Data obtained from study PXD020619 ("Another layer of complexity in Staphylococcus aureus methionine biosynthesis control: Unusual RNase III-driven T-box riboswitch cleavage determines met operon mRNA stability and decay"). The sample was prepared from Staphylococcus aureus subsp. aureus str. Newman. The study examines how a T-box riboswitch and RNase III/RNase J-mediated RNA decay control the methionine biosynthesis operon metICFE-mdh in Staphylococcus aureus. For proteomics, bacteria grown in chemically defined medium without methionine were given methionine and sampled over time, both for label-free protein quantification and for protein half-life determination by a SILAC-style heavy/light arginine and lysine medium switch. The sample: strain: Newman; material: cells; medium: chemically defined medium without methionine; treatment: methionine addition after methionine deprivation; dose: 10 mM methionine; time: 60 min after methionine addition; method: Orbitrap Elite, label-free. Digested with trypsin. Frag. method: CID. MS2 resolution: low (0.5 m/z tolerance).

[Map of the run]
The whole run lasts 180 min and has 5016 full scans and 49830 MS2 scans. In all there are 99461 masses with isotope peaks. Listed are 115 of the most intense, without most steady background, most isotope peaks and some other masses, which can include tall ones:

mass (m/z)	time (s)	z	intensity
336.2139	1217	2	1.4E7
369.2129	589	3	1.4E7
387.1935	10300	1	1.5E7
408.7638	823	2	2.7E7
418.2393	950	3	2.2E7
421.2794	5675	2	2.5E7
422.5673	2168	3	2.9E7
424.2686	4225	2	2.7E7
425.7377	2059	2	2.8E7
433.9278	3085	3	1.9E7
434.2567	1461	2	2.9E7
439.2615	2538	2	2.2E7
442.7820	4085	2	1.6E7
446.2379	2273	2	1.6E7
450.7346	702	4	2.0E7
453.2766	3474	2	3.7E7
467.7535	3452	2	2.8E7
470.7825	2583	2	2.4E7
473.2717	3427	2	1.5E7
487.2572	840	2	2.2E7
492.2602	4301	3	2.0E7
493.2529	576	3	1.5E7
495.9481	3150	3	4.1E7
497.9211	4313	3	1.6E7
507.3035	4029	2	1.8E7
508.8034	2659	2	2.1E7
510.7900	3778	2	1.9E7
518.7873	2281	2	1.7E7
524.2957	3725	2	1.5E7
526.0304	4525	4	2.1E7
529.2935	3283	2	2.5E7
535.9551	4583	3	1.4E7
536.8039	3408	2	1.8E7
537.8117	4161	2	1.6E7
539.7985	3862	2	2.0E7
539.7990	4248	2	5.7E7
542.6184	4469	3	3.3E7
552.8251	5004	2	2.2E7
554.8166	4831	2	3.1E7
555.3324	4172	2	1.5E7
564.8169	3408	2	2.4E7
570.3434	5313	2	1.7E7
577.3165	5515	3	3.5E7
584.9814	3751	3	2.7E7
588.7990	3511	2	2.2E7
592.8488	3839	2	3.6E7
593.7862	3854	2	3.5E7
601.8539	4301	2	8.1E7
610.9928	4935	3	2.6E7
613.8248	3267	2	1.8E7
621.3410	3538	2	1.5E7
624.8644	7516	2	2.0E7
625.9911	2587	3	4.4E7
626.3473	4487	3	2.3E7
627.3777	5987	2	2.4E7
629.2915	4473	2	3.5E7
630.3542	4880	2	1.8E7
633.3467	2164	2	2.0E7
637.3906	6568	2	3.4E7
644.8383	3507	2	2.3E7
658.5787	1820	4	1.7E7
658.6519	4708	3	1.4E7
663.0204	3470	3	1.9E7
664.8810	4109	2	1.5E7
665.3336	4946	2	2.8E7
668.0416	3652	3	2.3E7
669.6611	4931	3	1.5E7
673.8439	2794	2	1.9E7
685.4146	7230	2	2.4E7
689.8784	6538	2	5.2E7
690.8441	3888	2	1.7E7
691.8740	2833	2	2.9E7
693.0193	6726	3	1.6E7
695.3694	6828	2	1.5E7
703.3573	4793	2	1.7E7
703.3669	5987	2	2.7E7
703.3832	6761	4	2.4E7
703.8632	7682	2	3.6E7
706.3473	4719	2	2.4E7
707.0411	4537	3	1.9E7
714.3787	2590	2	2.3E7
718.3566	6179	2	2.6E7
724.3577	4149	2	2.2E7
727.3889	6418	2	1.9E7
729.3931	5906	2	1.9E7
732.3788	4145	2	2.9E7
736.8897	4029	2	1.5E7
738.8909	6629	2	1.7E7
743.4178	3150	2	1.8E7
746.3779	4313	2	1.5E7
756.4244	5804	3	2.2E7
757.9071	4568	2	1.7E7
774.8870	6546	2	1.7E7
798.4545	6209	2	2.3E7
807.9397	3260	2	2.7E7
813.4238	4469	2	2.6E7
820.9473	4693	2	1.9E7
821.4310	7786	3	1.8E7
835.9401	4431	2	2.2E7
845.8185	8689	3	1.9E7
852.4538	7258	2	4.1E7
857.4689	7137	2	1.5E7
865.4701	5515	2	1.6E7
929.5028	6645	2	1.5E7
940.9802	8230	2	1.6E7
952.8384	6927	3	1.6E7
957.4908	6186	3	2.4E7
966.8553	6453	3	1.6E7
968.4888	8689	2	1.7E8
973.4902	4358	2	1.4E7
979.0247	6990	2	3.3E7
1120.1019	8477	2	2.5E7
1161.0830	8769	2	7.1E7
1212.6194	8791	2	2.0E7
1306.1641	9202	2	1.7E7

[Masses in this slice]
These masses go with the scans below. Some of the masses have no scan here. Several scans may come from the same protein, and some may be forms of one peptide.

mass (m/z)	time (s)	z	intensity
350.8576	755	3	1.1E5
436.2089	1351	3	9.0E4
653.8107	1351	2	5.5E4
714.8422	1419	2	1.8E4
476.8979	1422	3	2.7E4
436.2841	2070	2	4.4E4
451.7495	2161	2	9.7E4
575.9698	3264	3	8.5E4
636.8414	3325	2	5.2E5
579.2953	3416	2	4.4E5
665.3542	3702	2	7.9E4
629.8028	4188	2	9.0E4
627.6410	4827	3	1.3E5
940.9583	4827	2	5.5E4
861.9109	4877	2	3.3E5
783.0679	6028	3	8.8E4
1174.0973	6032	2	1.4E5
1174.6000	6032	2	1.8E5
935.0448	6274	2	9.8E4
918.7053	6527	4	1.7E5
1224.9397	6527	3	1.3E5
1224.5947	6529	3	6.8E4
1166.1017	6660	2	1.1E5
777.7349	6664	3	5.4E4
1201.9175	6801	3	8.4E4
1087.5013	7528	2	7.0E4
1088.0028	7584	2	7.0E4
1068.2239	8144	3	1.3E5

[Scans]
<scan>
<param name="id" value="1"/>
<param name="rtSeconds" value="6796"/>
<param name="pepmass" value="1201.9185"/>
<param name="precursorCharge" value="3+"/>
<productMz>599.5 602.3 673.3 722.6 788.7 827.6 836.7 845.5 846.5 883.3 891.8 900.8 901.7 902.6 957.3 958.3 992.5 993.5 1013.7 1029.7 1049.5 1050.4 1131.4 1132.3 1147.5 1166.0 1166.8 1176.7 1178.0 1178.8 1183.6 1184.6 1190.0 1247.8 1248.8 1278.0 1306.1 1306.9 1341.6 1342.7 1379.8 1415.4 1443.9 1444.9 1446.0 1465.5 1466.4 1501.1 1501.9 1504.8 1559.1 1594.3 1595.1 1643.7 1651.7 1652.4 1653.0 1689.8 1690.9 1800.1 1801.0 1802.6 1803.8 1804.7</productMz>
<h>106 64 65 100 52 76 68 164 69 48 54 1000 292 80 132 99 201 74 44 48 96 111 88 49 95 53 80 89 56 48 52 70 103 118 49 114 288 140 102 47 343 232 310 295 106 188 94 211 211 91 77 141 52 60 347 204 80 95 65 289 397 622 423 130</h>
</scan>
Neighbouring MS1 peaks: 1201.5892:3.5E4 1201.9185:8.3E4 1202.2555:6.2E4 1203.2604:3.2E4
Top hit: YHDADATAFGYEYGQVPQM[Oxidation]PVAFQSSKPLIEK 0.90
Fragment matches:
599.5: y5
602.3: b5
673.3: b6
722.6: y13^2
827.6: b8-H2O
845.5: b8
846.5: b8+i
901.7: y8
902.6: y8+i
992.5: b9
993.5: b9+i
1029.7: y9
1049.5: b10
1176.7: y10
1184.6: a11
1247.8: y11
1248.8: y11+i
1341.6: b12
1342.7: b12+i
1379.8: y24^2
1443.9: y13
1444.9: y13+i
1501.9: y27^2
1504.8: b13
1652.4: y30^2
1689.8: b15
1690.9: b15+i

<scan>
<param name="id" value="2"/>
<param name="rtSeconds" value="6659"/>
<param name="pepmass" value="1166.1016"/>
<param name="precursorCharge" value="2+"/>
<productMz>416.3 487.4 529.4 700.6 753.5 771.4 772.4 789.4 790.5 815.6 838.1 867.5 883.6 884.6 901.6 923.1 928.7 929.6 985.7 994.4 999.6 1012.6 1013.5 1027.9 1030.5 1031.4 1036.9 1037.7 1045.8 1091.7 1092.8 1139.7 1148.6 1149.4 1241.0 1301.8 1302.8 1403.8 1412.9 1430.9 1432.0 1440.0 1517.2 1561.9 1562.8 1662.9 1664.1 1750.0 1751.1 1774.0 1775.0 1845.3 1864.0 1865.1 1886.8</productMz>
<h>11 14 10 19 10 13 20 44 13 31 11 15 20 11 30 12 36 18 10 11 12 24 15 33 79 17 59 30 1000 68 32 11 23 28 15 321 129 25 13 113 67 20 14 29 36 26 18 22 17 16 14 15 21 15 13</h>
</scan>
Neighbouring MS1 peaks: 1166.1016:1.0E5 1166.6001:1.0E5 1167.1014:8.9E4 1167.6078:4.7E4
Top hit: LQPENSTMEPIYLDNVAVIGK 0.99
Fragment matches:
416.3: y4
487.4: y5
815.6: y8
901.6: b8
928.7: y9
929.6: y9+i
1012.6: b9-H2O
1030.5: b9
1031.4: b9+i
1045.8: y19^2
1091.7: y10
1092.8: y10+i
1301.8: y12
1302.8: y12+i
1403.8: b12
1430.9: y13
1432.0: y13+i
1561.9: y14
1662.9: y15
1664.1: y15+i
1750.0: y16
1751.1: y16+i
1864.0: y17
1865.1: y17+i

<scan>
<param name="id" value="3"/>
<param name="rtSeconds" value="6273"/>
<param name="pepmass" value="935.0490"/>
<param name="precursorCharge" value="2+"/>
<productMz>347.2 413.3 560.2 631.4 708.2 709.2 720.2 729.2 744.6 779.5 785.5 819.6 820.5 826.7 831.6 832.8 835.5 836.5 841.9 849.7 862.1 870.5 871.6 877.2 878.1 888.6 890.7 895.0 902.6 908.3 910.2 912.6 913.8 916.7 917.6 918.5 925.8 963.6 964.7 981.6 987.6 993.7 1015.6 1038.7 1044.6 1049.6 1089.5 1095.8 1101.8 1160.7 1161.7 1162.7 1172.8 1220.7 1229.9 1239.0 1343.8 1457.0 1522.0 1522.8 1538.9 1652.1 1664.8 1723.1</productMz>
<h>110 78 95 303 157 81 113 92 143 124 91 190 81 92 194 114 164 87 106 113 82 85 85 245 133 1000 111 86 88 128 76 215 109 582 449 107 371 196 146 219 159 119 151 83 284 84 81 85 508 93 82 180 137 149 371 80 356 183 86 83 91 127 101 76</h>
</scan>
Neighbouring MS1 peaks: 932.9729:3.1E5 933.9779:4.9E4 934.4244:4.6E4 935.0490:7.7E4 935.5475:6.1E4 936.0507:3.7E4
Top hit: SVLIINGAGGVGSIATQIAK 0.90
Fragment matches:
413.3: b4
560.2: y5
631.4: y6
729.2: y16^2
744.6: y7
785.5: y17^2
831.6: y8
870.5: y9-H2O
871.6: y9-NH3
888.6: y9
925.8: precursor-H2O^2
963.6: b11-H2O
964.7: b11-H2O+i
981.6: b11
987.6: y10
1038.7: b12
1044.6: y11
1101.8: y12
1172.8: y13
1220.7: b14-H2O
1229.9: y14
1343.8: y15
1457.0: y16
1522.0: b17-NH3
1538.9: b17
1652.1: b18
1723.1: b19

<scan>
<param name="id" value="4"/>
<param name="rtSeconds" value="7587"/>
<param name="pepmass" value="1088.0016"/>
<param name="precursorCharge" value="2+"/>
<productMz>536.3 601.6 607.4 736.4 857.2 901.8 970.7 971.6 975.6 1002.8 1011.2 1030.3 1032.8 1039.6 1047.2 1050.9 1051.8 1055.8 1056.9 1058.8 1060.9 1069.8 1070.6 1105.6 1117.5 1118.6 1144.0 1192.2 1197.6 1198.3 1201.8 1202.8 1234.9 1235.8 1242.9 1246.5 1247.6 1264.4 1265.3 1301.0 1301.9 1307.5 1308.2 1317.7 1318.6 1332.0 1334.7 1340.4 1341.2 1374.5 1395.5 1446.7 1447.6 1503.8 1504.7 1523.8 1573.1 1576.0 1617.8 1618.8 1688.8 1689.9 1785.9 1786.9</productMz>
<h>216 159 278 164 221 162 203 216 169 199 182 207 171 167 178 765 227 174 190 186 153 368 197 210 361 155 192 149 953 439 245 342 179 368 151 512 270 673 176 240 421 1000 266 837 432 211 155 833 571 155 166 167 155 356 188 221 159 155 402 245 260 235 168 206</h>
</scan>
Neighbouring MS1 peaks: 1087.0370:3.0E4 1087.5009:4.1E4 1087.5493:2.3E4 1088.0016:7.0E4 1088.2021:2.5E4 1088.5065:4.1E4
Top hit: AVSDLANGEAEM[Oxidation]SFEAFLEK as its M+1 isotope 0.98
Fragment matches:
536.3: y4
607.4: y5
736.4: y6
1002.8: y18^2
1039.6: b11-H2O
1117.5: y9
1118.6: y9+i
1246.5: y10
1247.6: y10+i
1317.7: y11
1318.6: y11+i
1446.7: y12
1447.6: y12+i
1503.8: y13
1504.7: y13+i
1617.8: y14
1618.8: y14+i
1688.8: y15
1689.9: y15+i
1785.9: b17
1786.9: b17+i

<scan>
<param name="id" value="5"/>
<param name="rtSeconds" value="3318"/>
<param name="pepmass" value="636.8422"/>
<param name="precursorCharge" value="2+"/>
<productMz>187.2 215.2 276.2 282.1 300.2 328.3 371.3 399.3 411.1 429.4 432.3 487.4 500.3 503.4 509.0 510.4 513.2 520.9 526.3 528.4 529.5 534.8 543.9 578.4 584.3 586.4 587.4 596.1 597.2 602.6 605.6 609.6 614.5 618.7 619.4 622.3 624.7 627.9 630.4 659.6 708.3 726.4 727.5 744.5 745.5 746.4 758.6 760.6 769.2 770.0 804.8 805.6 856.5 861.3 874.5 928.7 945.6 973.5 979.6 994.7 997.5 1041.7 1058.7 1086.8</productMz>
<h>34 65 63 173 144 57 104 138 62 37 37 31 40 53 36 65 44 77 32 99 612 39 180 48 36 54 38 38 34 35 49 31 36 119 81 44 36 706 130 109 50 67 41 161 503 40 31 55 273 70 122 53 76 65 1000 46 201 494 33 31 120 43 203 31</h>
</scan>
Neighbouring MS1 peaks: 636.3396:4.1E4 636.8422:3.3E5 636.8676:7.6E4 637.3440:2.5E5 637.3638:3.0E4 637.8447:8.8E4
Top hit: VSIVEDTPGVTR 0.99
Fragment matches:
187.2: b2
276.2: y2
282.1: b3-H2O
300.2: b3
371.3: a4
399.3: b4
432.3: y4
487.4: y9^2
500.3: a5
510.4: b5-H2O
528.4: b5
529.5: y5
543.9: y10^2
627.9: precursor-H2O^2
630.4: y6
726.4: b7-H2O
744.5: b7
745.5: y7
746.4: y7+i
856.5: y8-H2O
874.5: y8
973.5: y9
979.6: b10-H2O
997.5: b10

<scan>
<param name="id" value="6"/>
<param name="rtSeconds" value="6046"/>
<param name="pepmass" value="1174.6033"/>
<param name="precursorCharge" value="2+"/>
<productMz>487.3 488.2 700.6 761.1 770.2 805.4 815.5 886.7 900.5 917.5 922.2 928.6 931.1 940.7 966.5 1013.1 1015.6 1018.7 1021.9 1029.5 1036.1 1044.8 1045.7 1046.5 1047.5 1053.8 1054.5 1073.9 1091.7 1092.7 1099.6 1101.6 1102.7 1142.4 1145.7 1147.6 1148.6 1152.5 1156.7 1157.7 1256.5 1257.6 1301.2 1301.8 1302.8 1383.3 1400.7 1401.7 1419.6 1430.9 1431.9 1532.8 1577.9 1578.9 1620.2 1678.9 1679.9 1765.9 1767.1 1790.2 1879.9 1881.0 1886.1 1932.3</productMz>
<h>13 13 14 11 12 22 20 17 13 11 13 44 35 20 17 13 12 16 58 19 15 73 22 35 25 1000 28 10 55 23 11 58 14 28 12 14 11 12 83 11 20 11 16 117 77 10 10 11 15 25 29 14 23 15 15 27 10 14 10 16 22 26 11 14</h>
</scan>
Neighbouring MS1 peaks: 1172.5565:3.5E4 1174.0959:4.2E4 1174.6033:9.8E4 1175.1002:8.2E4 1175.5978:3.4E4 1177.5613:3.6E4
Top hit: LQPENSTM[Oxidation]EPIYLDNVAVIGK as its M+1 isotope 0.99
Fragment matches:
815.5: y8
928.6: y9
940.7: y17^2
1044.8: y19-H2O^2
1046.5: b9
1047.5: b9+i
1053.8: y19^2
1091.7: y10
1092.7: y10+i
1301.8: y12
1302.8: y12+i
1430.9: y13
1532.8: b13
1577.9: y14
1578.9: y14+i
1678.9: y15
1679.9: y15+i
1879.9: y17
1881.0: y17+i

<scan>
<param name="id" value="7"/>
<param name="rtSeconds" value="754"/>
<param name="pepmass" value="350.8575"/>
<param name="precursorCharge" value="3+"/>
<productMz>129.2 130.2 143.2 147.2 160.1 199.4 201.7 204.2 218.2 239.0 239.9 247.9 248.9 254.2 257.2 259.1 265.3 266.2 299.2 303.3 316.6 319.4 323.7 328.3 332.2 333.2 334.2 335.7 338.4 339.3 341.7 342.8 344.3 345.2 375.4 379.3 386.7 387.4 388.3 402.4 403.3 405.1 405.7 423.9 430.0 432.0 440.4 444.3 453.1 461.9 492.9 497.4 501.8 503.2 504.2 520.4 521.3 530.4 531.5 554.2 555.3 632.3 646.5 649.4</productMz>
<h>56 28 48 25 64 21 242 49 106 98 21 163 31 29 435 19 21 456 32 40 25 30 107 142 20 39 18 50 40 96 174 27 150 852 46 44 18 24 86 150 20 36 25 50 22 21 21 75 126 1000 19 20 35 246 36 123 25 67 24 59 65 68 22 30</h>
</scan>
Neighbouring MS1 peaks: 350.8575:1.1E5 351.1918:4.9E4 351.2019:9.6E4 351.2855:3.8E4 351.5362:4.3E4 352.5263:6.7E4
Top hit: KFEDEVRK 0.99
Fragment matches:
147.2: y1
201.7: y3^2
257.2: y4-H2O^2
266.2: y4^2
303.3: y2
323.7: y5^2
345.2: precursor-H2O^3
388.3: y6^2
402.4: y3
403.3: y3+i
405.1: b3
461.9: y7^2
520.4: b4
521.3: b4+i
646.5: y5
649.4: b5

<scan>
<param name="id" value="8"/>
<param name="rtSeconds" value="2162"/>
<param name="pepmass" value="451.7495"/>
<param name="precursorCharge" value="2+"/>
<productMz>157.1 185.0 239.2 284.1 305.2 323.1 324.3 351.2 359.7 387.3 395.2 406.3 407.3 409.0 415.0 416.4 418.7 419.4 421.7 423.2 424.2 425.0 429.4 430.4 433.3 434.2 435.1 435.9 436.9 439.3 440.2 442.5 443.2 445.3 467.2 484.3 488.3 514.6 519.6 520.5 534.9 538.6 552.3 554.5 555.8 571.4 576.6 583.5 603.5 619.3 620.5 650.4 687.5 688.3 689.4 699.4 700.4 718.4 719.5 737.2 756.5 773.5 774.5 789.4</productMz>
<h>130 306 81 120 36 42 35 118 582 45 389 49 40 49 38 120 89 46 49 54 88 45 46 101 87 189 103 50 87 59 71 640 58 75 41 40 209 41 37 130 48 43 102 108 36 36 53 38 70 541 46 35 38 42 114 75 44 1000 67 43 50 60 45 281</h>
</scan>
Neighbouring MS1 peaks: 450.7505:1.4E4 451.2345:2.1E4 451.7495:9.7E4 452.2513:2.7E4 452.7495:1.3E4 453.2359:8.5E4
Top hit: IAVMHFGK 0.99
Fragment matches:
157.1: a2
185.0: b2
284.1: b3
351.2: y3
359.7: y6^2
387.3: a4
395.2: y7^2
442.5: precursor-H2O^2
488.3: y4
552.3: b5
619.3: y5
699.4: b6
700.4: b6+i
718.4: y6
719.5: y6+i
756.5: b7
789.4: y7

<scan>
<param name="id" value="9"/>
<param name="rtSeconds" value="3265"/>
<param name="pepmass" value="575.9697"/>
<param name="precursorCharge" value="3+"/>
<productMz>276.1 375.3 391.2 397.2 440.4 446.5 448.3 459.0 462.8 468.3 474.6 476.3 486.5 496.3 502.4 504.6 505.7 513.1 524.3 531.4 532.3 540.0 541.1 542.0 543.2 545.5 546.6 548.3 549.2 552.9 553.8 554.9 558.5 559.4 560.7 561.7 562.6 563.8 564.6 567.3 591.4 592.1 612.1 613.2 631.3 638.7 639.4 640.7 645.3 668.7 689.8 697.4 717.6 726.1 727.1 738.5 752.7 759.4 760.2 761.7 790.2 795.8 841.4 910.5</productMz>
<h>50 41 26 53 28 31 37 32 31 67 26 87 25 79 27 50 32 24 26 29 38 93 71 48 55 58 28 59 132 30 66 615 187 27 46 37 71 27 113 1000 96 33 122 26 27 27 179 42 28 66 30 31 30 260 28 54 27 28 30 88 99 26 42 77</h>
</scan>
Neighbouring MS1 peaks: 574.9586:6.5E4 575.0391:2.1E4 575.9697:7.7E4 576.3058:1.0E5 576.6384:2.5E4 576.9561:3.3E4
Top hit: M[Oxidation]GADIVLNHKEDLVR 0.99
Fragment matches:
276.1: b3
391.2: b4
476.3: a5
612.1: y10^2
631.3: y5
726.1: y12^2
759.4: y6
761.7: y13^2
790.2: y14^2

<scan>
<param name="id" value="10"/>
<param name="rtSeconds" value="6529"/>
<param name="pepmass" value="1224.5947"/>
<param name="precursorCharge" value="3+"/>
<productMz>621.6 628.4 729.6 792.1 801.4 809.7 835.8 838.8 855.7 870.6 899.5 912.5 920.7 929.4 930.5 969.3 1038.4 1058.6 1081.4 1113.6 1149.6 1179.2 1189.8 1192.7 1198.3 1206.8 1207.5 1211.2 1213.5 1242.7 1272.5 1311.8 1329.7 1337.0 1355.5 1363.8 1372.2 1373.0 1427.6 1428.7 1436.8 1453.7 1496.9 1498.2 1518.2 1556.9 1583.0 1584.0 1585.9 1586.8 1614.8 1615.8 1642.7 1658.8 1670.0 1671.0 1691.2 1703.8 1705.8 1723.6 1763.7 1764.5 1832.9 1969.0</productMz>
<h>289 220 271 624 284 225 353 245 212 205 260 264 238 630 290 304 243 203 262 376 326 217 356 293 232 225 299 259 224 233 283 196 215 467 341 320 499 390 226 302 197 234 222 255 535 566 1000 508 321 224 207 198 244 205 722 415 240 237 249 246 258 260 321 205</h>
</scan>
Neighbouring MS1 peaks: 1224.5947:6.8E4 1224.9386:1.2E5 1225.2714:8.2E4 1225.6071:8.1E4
Top hit: NIESGHYQPTTTQVFEGLSPENLYQAHQLLEK 0.90
Fragment matches:
729.6: b13^2
792.1: y13^2
801.4: b7
835.8: y14^2
838.8: y7
912.5: b8-NH3
920.7: y16^2
929.4: b8
930.5: b8+i
1058.6: y18^2
1206.8: b22-H2O^2
1242.7: y10
1272.5: b23^2
1311.8: b12-H2O
1329.7: b12
1372.2: y24^2
1453.7: b26^2
1518.2: y26^2
1556.9: b14
1583.0: y13
1584.0: y13+i
1585.9: b28^2
1614.8: y28^2
1642.7: b29^2
1658.8: y29^2
1670.0: y14
1671.0: y14+i
1703.8: b15
1763.7: b31^2
1832.9: b16
1969.0: y17

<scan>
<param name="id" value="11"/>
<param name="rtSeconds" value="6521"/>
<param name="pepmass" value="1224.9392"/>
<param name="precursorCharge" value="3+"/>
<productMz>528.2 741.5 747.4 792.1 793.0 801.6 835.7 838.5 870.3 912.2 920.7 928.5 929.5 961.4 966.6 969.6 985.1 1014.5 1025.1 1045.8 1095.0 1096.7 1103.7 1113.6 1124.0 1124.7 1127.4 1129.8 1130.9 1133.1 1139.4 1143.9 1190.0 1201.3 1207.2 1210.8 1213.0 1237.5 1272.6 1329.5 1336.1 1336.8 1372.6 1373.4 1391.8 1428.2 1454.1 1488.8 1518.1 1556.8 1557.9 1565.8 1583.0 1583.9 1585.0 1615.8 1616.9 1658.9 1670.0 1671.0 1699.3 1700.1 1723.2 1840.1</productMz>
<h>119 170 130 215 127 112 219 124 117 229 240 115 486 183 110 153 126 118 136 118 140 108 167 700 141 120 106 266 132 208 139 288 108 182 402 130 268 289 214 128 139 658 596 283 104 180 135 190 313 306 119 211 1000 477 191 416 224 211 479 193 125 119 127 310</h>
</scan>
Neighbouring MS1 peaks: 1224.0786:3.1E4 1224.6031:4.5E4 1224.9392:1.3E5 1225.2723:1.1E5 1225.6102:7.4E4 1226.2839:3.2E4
Relative to scan 10, this peptide measures about 1.03 Da heavier. Recurring here: that scan's y13, y13^2, y14, y14^2, y16^2, y24^2, y26^2 and y29^2.
Top hit: NIESGHYQPTTTQ[Deamidated]VFEGLSPENLYQAHQLLEK 0.65 or NIESGHYQPTTTQVFEGLSPENLYQAHQLLEK as its M+1 isotope 0.20 or NIESGHYQPTTTQVFEGLSPEN[Deamidated]LYQAHQLLEK 0.05
Fragment matches under the best match:
792.1: y13^2
801.6: b7
835.7: y14^2
838.5: y7
920.7: y16^2
929.5: b8
966.6: y8
985.1: y17^2
1129.8: y9
1130.9: y9+i
1207.2: b22-H2O^2
1272.6: b23^2
1372.6: y24^2
1454.1: b26^2
1518.1: y26^2
1583.0: y13
1583.9: y13+i
1615.8: y28^2
1658.9: y29^2
1670.0: y14
1671.0: y14+i
1840.1: y16

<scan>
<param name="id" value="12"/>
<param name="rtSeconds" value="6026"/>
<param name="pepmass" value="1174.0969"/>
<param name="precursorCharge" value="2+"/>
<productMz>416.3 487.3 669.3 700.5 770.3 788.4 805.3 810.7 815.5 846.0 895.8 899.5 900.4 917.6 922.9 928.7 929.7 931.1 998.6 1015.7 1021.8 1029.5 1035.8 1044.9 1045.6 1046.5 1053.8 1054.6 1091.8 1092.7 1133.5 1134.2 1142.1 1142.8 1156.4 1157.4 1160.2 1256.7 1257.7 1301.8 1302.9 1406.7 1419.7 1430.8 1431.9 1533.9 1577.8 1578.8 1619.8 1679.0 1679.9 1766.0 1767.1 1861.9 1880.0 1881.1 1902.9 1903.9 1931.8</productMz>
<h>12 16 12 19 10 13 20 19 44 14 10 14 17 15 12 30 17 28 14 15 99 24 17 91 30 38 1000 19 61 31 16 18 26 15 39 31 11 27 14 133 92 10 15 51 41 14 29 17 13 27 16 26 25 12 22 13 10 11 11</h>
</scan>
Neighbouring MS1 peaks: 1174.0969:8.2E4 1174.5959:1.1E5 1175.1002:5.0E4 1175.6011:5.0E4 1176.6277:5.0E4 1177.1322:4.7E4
Relative to scan 2, this peptide measures about 15.99 Da heavier. The peaks in common include that scan's y4, y8, y9, y10, y12 and y13. Moved by the same mass: scan 2's b9 to 1046.5, b12 to 1419.7, y14 to 1577.8, y15 to 1679.0, y16 to 1766.0.
Top hit: LQPENSTM[Oxidation]EPIYLDNVAVIGK 0.99
Fragment matches:
416.3: y4
700.5: y7
815.5: y8
928.7: y9
929.7: y9+i
1029.5: b9-NH3
1044.9: y19-H2O^2
1046.5: b9
1053.8: y19^2
1091.8: y10
1092.7: y10+i
1256.7: b11
1257.7: b11+i
1301.8: y12
1302.9: y12+i
1419.7: b12
1430.8: y13
1431.9: y13+i
1577.8: y14
1578.8: y14+i
1679.0: y15
1679.9: y15+i
1766.0: y16
1767.1: y16+i
1880.0: y17
1881.1: y17+i

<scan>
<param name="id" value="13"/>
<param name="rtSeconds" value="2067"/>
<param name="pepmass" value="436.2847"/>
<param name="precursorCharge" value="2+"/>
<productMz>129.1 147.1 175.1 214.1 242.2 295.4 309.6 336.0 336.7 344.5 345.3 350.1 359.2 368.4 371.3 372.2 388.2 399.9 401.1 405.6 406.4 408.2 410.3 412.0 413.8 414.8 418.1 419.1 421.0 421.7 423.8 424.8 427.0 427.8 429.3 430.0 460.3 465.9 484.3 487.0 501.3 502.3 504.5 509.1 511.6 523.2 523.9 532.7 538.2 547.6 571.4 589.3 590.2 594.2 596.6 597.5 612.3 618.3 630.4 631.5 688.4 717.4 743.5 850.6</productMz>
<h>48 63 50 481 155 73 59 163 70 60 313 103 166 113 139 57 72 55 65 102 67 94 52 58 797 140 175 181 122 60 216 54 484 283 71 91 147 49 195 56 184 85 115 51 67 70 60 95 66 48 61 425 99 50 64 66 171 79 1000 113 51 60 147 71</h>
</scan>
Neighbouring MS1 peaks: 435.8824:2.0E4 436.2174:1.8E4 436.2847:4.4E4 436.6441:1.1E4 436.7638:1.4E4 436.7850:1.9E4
Top hit: AGLLIEKK 0.40 or AVAELLKK 0.20
Fragment matches under the best match:
147.1: y1
214.1: a3
242.2: b3
427.0: precursor-H2O^2
597.5: b6
630.4: y5
631.5: y5+i
743.5: y6

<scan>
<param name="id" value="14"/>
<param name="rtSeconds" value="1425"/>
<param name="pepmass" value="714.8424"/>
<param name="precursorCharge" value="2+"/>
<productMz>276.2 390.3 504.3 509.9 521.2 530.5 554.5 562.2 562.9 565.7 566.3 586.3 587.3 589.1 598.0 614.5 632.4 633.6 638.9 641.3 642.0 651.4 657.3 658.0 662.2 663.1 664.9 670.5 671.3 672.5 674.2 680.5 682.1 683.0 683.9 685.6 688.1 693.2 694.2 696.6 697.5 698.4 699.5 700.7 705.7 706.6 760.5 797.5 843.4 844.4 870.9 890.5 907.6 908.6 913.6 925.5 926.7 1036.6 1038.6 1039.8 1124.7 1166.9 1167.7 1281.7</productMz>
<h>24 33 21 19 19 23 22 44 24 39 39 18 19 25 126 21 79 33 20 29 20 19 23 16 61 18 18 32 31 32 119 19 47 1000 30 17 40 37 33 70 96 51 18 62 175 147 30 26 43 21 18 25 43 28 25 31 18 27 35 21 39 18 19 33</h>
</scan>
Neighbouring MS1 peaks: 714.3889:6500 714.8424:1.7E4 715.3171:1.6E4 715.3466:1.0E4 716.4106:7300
Top hit: SFASEM[Oxidation]KNELTR 0.98
Fragment matches:
276.2: y2
504.3: b5-H2O
598.0: y10^2
632.4: y5
633.6: y5+i
641.3: a6
705.7: precursor-H2O^2
760.5: y6
797.5: b7
890.5: y7-NH3
907.6: y7
908.6: y7+i
1036.6: y8

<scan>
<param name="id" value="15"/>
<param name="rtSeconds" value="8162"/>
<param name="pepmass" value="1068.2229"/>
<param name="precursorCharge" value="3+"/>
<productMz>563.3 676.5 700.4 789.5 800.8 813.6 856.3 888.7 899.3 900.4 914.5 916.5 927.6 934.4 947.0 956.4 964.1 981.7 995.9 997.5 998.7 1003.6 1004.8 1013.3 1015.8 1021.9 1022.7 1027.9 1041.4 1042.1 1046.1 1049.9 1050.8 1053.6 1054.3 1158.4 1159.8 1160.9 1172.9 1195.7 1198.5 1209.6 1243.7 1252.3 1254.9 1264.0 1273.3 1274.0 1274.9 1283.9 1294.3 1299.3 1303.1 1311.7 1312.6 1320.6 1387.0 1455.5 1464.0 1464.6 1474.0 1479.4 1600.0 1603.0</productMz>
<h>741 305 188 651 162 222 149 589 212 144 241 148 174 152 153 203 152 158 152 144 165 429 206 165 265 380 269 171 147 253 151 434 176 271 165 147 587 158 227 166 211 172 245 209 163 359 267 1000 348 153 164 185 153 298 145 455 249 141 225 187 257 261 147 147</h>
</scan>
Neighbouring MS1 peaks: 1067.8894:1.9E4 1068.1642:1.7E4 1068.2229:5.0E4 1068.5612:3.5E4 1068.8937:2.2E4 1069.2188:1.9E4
Top hit: FKPDVIINTGSAGALDESLNVGDVLISDDVK as its M+1 isotope 0.50 or FKPDVIINTGSAGALDESLN[Deamidated]VGDVLISDDVK 0.20 or FKPDVIIN[Deamidated]TGSAGALDESLNVGDVLISDDVK 0.05 or FKPDVIIN[Deamidated]TGSAGALDESLNVGDVIISDDVK 0.05
Fragment matches under the best match:
563.3: y5
676.5: y6
700.4: b6
789.5: y7
800.8: b16^2
813.6: b7
856.3: b17-H2O^2
888.7: y8
927.6: b8
956.4: b19-H2O^2
1003.6: y9
1004.8: y9+i
1015.8: y20^2
1021.9: b20^2
1159.8: y11
1160.9: y11+i
1172.9: b11
1198.5: b24-H2O^2
1254.9: b25-H2O^2
1264.0: b25^2
1274.0: y12
1274.9: y12+i
1283.9: b13-NH3
1320.6: b26^2
1387.0: y13
1464.0: y29^2
1474.0: y14
1600.0: b16
1603.0: y15

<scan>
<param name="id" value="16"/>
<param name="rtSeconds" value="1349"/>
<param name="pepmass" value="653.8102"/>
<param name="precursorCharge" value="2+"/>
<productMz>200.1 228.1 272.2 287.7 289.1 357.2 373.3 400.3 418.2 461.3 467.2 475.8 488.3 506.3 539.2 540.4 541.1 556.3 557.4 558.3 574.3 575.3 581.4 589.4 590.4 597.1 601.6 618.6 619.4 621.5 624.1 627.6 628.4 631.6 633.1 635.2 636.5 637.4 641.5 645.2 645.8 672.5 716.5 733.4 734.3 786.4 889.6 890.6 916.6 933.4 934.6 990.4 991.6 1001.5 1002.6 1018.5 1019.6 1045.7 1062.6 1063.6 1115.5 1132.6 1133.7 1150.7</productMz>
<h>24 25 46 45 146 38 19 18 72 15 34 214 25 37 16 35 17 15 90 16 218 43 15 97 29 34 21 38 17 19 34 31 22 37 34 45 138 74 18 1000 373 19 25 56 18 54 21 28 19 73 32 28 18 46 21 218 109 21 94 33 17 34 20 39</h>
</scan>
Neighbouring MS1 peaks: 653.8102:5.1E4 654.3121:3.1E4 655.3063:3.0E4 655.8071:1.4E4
Top hit: NIEFNDRENR 0.99
Fragment matches:
200.1: a2
228.1: b2
272.2: y2-NH3
289.1: y2
357.2: b3
418.2: y3
475.8: y7^2
540.4: y8^2
557.4: y4-NH3
558.3: y4-NH3+i
574.3: y4
575.3: y4+i
645.2: precursor-H2O^2
716.5: b6-NH3
733.4: b6
734.3: b6+i
786.4: y6-NH3
889.6: b7
933.4: y7-NH3
934.6: y7-NH3+i
1001.5: b8-NH3
1002.6: b8-NH3+i
1018.5: b8
1019.6: b8+i
1062.6: y8-NH3
1063.6: y8-NH3+i
1115.5: b9-NH3
1132.6: b9
1133.7: b9+i

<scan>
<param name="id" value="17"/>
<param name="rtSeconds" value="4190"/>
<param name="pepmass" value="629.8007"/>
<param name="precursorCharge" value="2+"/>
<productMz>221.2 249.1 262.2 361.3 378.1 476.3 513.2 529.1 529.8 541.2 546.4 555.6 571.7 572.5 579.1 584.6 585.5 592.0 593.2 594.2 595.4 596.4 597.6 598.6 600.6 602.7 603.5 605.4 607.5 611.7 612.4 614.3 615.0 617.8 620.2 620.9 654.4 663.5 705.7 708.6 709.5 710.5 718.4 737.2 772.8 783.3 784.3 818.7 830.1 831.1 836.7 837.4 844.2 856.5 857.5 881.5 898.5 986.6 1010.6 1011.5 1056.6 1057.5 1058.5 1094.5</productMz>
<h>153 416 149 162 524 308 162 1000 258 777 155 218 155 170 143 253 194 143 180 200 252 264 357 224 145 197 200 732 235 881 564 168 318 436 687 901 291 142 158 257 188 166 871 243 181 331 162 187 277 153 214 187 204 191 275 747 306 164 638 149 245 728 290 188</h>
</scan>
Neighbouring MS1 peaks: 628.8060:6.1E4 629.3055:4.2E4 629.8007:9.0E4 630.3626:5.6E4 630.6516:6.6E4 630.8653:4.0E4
Top hit: [Gln->pyro-Glu]-QHEYLEDITK 0.99
Fragment matches:
221.2: a2
249.1: b2
361.3: y3
378.1: b3
476.3: y4
513.2: a4
541.2: b4
605.4: y5
620.9: precursor-H2O^2
654.4: b5
718.4: y6
783.3: b6
784.3: b6+i
881.5: y7
898.5: b7
1010.6: y8
1094.5: b9-H2O

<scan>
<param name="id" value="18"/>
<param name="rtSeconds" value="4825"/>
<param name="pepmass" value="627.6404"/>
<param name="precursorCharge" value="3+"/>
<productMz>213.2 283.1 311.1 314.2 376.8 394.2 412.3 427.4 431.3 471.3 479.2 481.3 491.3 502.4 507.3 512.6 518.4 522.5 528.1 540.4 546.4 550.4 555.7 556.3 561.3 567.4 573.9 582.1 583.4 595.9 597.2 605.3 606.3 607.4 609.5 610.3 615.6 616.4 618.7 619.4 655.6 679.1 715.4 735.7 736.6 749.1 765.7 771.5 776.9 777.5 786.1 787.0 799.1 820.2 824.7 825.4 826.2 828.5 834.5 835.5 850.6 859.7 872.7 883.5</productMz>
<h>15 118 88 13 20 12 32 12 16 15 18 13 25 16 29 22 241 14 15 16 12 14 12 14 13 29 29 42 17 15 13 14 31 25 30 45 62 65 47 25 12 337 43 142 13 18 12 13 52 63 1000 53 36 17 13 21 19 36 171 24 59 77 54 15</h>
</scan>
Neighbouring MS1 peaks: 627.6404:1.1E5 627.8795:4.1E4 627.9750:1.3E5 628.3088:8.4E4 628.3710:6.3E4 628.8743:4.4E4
Top hit: YFTIVFENDEGKQYK 0.99
Fragment matches:
283.1: a2
311.1: b2
376.8: y6^2
412.3: b3
491.3: y8^2
507.3: b4-H2O
518.4: y13-H2O^3
679.1: y11^2
735.7: y12^2
786.1: y13^2

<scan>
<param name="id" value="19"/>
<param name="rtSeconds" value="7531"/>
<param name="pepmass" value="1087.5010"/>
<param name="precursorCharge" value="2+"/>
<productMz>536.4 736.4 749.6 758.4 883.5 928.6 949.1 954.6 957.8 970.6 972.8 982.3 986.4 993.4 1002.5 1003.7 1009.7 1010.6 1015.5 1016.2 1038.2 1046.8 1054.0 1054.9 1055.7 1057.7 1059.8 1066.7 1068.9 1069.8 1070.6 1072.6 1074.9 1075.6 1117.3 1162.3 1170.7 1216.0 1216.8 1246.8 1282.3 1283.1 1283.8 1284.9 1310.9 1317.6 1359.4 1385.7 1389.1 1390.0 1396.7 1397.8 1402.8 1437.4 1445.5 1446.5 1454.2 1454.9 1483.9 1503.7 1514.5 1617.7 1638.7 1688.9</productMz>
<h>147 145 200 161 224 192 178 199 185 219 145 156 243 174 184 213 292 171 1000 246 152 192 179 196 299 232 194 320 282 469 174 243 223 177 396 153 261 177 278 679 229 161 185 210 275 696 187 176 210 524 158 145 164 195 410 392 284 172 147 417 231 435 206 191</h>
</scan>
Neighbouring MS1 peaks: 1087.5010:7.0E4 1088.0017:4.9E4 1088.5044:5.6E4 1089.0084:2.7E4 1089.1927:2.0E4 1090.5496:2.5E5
Top hit: AVSDLANGEAEM[Oxidation]SFEAFLEK 0.99
Fragment matches:
536.4: y4
736.4: y6
883.5: y7
928.6: b10
970.6: y8
1002.5: y18^2
1057.7: b11
1117.3: y9
1246.8: y10
1317.6: y11
1503.7: y13
1617.7: y14
1638.7: b16
1688.9: y15

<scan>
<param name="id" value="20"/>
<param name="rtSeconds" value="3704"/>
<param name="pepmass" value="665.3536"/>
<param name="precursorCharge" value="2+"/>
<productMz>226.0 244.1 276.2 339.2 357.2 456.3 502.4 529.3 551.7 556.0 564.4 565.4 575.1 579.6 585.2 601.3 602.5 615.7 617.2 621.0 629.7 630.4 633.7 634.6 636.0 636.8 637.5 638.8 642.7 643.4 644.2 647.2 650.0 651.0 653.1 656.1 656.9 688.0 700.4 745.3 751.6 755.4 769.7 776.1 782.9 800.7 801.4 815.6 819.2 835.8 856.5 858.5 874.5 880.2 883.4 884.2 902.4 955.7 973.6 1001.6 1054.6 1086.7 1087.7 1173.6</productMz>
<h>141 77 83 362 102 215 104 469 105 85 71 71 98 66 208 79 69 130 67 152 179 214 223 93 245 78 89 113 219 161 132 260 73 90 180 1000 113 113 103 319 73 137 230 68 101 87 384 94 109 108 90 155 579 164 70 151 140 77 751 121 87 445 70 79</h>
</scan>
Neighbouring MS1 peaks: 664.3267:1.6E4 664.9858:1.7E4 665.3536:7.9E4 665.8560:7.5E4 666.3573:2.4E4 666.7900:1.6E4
Relative to scan 5, the neutral mass is about 57.02 Da heavier. The peaks in common include scan 5's y2, y5, y6, y7, y8 and y9. Shifted by that mass: scan 5's b2 to 244.1, b3 to 357.2, b4 to 456.3, b5 to 585.2, b7 to 801.4.
Top hit: [Carbamidomethyl]-VSIVEDTPGVTR 0.70
Fragment matches:
244.1: b2
276.2: y2
339.2: b3-H2O
357.2: b3
456.3: b4
529.3: y5
585.2: b5
630.4: y6
656.1: precursor-H2O^2
700.4: b6
745.3: y7
801.4: b7
856.5: y8-H2O
874.5: y8
973.6: y9
1054.6: b10
1086.7: y10
1087.7: y10+i
1173.6: y11

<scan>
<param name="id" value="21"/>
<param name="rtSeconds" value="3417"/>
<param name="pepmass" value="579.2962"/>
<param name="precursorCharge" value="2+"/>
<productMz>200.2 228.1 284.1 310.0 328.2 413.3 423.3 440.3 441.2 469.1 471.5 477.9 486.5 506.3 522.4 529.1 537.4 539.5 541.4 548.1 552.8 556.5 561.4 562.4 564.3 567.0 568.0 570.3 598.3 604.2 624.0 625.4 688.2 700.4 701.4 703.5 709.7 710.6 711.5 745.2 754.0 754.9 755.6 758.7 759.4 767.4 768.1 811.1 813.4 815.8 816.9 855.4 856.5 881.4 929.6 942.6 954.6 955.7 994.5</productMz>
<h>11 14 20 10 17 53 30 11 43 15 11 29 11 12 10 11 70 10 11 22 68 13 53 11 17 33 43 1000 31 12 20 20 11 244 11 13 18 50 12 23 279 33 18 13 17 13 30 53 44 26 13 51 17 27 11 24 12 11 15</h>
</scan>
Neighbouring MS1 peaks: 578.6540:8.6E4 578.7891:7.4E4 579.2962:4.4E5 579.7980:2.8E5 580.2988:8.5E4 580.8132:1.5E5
Top hit: QSEIYNYIK 0.99
Fragment matches:
423.3: y3
441.2: b4-NH3
537.4: y4
570.3: precursor-H2O^2
700.4: y5
701.4: y5+i
813.4: y6
881.4: b7-NH3
942.6: y7

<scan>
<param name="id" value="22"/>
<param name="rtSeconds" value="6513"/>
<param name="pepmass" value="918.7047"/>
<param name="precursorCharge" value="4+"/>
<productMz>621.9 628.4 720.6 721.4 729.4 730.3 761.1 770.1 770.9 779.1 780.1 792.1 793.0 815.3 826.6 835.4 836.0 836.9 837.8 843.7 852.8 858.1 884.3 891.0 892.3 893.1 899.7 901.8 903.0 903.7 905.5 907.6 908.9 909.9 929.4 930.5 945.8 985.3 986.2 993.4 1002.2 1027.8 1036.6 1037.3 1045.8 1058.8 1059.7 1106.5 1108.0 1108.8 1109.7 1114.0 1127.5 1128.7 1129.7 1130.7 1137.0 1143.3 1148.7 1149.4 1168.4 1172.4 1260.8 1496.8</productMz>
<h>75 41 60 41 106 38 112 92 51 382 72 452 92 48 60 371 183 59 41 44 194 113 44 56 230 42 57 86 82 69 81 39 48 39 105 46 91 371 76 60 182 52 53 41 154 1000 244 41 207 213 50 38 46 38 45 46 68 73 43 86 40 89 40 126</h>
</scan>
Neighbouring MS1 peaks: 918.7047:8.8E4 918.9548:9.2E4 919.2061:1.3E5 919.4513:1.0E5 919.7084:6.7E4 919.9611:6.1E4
The same neutral mass as scan 10, at another charge and at about the same time. Recurring here: scan 10's b8, b13^2, y13^2, y14^2 and y18^2.
Top hit: NIESGHYQPTTTQVFEGLSPENLYQAHQLLEK 0.90
Fragment matches:
729.4: b13^2
779.1: b14^2
792.1: y13^2
835.4: y14^2
852.8: b15^2
892.3: y15^2
929.4: b8
930.5: b8+i
945.8: b17^2
985.3: y17^2
1002.2: b18^2
1045.8: b19^2
1058.8: y18^2
1108.0: y19^2
1127.5: b10
1128.7: b10+i
1129.7: y9
1172.4: y20^2

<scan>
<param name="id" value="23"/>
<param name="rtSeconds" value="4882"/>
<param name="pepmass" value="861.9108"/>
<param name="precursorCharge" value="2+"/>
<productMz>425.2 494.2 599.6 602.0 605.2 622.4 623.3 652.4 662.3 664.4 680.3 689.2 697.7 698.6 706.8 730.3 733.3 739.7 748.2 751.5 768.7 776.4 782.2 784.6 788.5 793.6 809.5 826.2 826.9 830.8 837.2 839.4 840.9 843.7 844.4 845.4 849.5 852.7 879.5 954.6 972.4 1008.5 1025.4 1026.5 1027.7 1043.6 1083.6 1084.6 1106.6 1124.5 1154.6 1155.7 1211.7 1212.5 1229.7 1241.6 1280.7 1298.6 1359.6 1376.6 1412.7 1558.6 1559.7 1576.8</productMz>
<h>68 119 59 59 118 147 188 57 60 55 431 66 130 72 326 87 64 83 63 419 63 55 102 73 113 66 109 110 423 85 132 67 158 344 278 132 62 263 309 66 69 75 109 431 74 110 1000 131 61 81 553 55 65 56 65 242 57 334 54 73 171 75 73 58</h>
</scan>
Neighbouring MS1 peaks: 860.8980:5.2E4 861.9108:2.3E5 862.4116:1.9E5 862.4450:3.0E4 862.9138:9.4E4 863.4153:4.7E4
Top hit: FYNGSAGFQAGEFTVK 0.99
Fragment matches:
425.2: b3
494.2: y4
605.2: y5-H2O
622.4: b6-H2O
623.3: y5
662.3: y6-H2O
680.3: y6
706.8: y14^2
733.3: y7-H2O
751.5: y7
788.5: y15^2
844.4: b8
845.4: b8+i
852.7: precursor-H2O^2
879.5: y8
972.4: b9
1008.5: y9-H2O
1025.4: b10-H2O
1026.5: y9
1043.6: b10
1083.6: y10
1084.6: y10+i
1154.6: y11
1155.7: y11+i
1229.7: b12
1241.6: y12
1280.7: y13-H2O
1298.6: y13
1359.6: b13-NH3
1376.6: b13
1412.7: y14
1576.8: b15

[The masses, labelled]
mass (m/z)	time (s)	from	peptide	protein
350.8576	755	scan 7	KFEDEVRK	der
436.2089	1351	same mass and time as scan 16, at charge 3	NIEFNDRENR	Uncharacterized protein (A0A0H3K6Q0)
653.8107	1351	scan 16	NIEFNDRENR	Uncharacterized protein (A0A0H3K6Q0)
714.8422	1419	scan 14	SFASEM[Oxidation]KNELTR	whiA
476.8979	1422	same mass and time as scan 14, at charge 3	SFASEM[Oxidation]KNELTR	whiA
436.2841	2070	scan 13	AGLLIEKK (only a guess)	-
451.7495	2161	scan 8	IAVMHFGK	oppF
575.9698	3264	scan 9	M[Oxidation]GADIVLNHKEDLVR	SAV2186
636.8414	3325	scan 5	VSIVEDTPGVTR	der
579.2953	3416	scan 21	QSEIYNYIK	lexA
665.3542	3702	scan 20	[Carbamidomethyl]-VSIVEDTPGVTR (uncertain)	der, if the peptide is right
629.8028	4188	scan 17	[Gln->pyro-Glu]-QHEYLEDITK	SAV2186
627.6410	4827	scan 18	YFTIVFENDEGKQYK	Uncharacterized protein (A0A0H3K6Q0)
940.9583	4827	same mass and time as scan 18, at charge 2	YFTIVFENDEGKQYK	Uncharacterized protein (A0A0H3K6Q0)
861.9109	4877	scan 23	FYNGSAGFQAGEFTVK	Uncharacterized protein (A0A0H3K6Q0)
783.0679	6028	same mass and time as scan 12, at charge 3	LQPENSTM[Oxidation]EPIYLDNVAVIGK	lexA
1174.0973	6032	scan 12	LQPENSTM[Oxidation]EPIYLDNVAVIGK	lexA
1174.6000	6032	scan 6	LQPENSTM[Oxidation]EPIYLDNVAVIGK as its M+1 isotope	lexA
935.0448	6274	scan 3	SVLIINGAGGVGSIATQIAK	SAV2186
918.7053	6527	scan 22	NIESGHYQPTTTQVFEGLSPENLYQAHQLLEK	a variant or close relative of SAV2186
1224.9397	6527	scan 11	NIESGHYQPTTTQ[Deamidated]VFEGLSPENLYQAHQLLEK (modification uncertain)	a variant or close relative of SAV2186
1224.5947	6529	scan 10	NIESGHYQPTTTQVFEGLSPENLYQAHQLLEK	a variant or close relative of SAV2186
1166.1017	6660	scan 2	LQPENSTMEPIYLDNVAVIGK	lexA
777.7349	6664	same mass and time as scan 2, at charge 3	LQPENSTMEPIYLDNVAVIGK	lexA
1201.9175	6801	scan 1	YHDADATAFGYEYGQVPQM[Oxidation]PVAFQSSKPLIEK	a variant or close relative of mtnN
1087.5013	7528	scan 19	AVSDLANGEAEM[Oxidation]SFEAFLEK	mtnN
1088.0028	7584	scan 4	AVSDLANGEAEM[Oxidation]SFEAFLEK as its M+1 isotope	mtnN
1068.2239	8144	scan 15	FKPDVIINTGSAGALDESLNVGDVLISDDVK as its M+1 isotope (only a guess)	mtnN, if the peptide is right

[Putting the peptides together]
- Scans 1, 4 and 19: 2 peptides of 5'-methylthioadenosine/S-adenosylhomocysteine nucleosidase (mtnN, A6QHE1) or of its close relatives. Scan 15 may belong here too.
- Scans 2, 6, 12 and 21: 2 peptides of LexA repressor (lexA, A6QGP1). These scans cover residues 8-16 and 179-199 of its 207 residues.
- Scans 3, 9, 10, 11, 17 and 22: 4 peptides of Zinc-type alcohol dehydrogenase-like protein SAV2186 (SAV2186, P63475) or of its close relatives.
- Scans 5 and 7: 2 peptides of GTPase Der (der, A6QH24). These scans cover residues 28-39 and 308-315 of its 436 residues. Scan 20 may belong here too.
- Scans 16, 18 and 23: 3 peptides of Uncharacterized protein (NWMN_0272, A0A0H3K6Q0). These scans cover residues 18-33 and 36-60 of its 183 residues.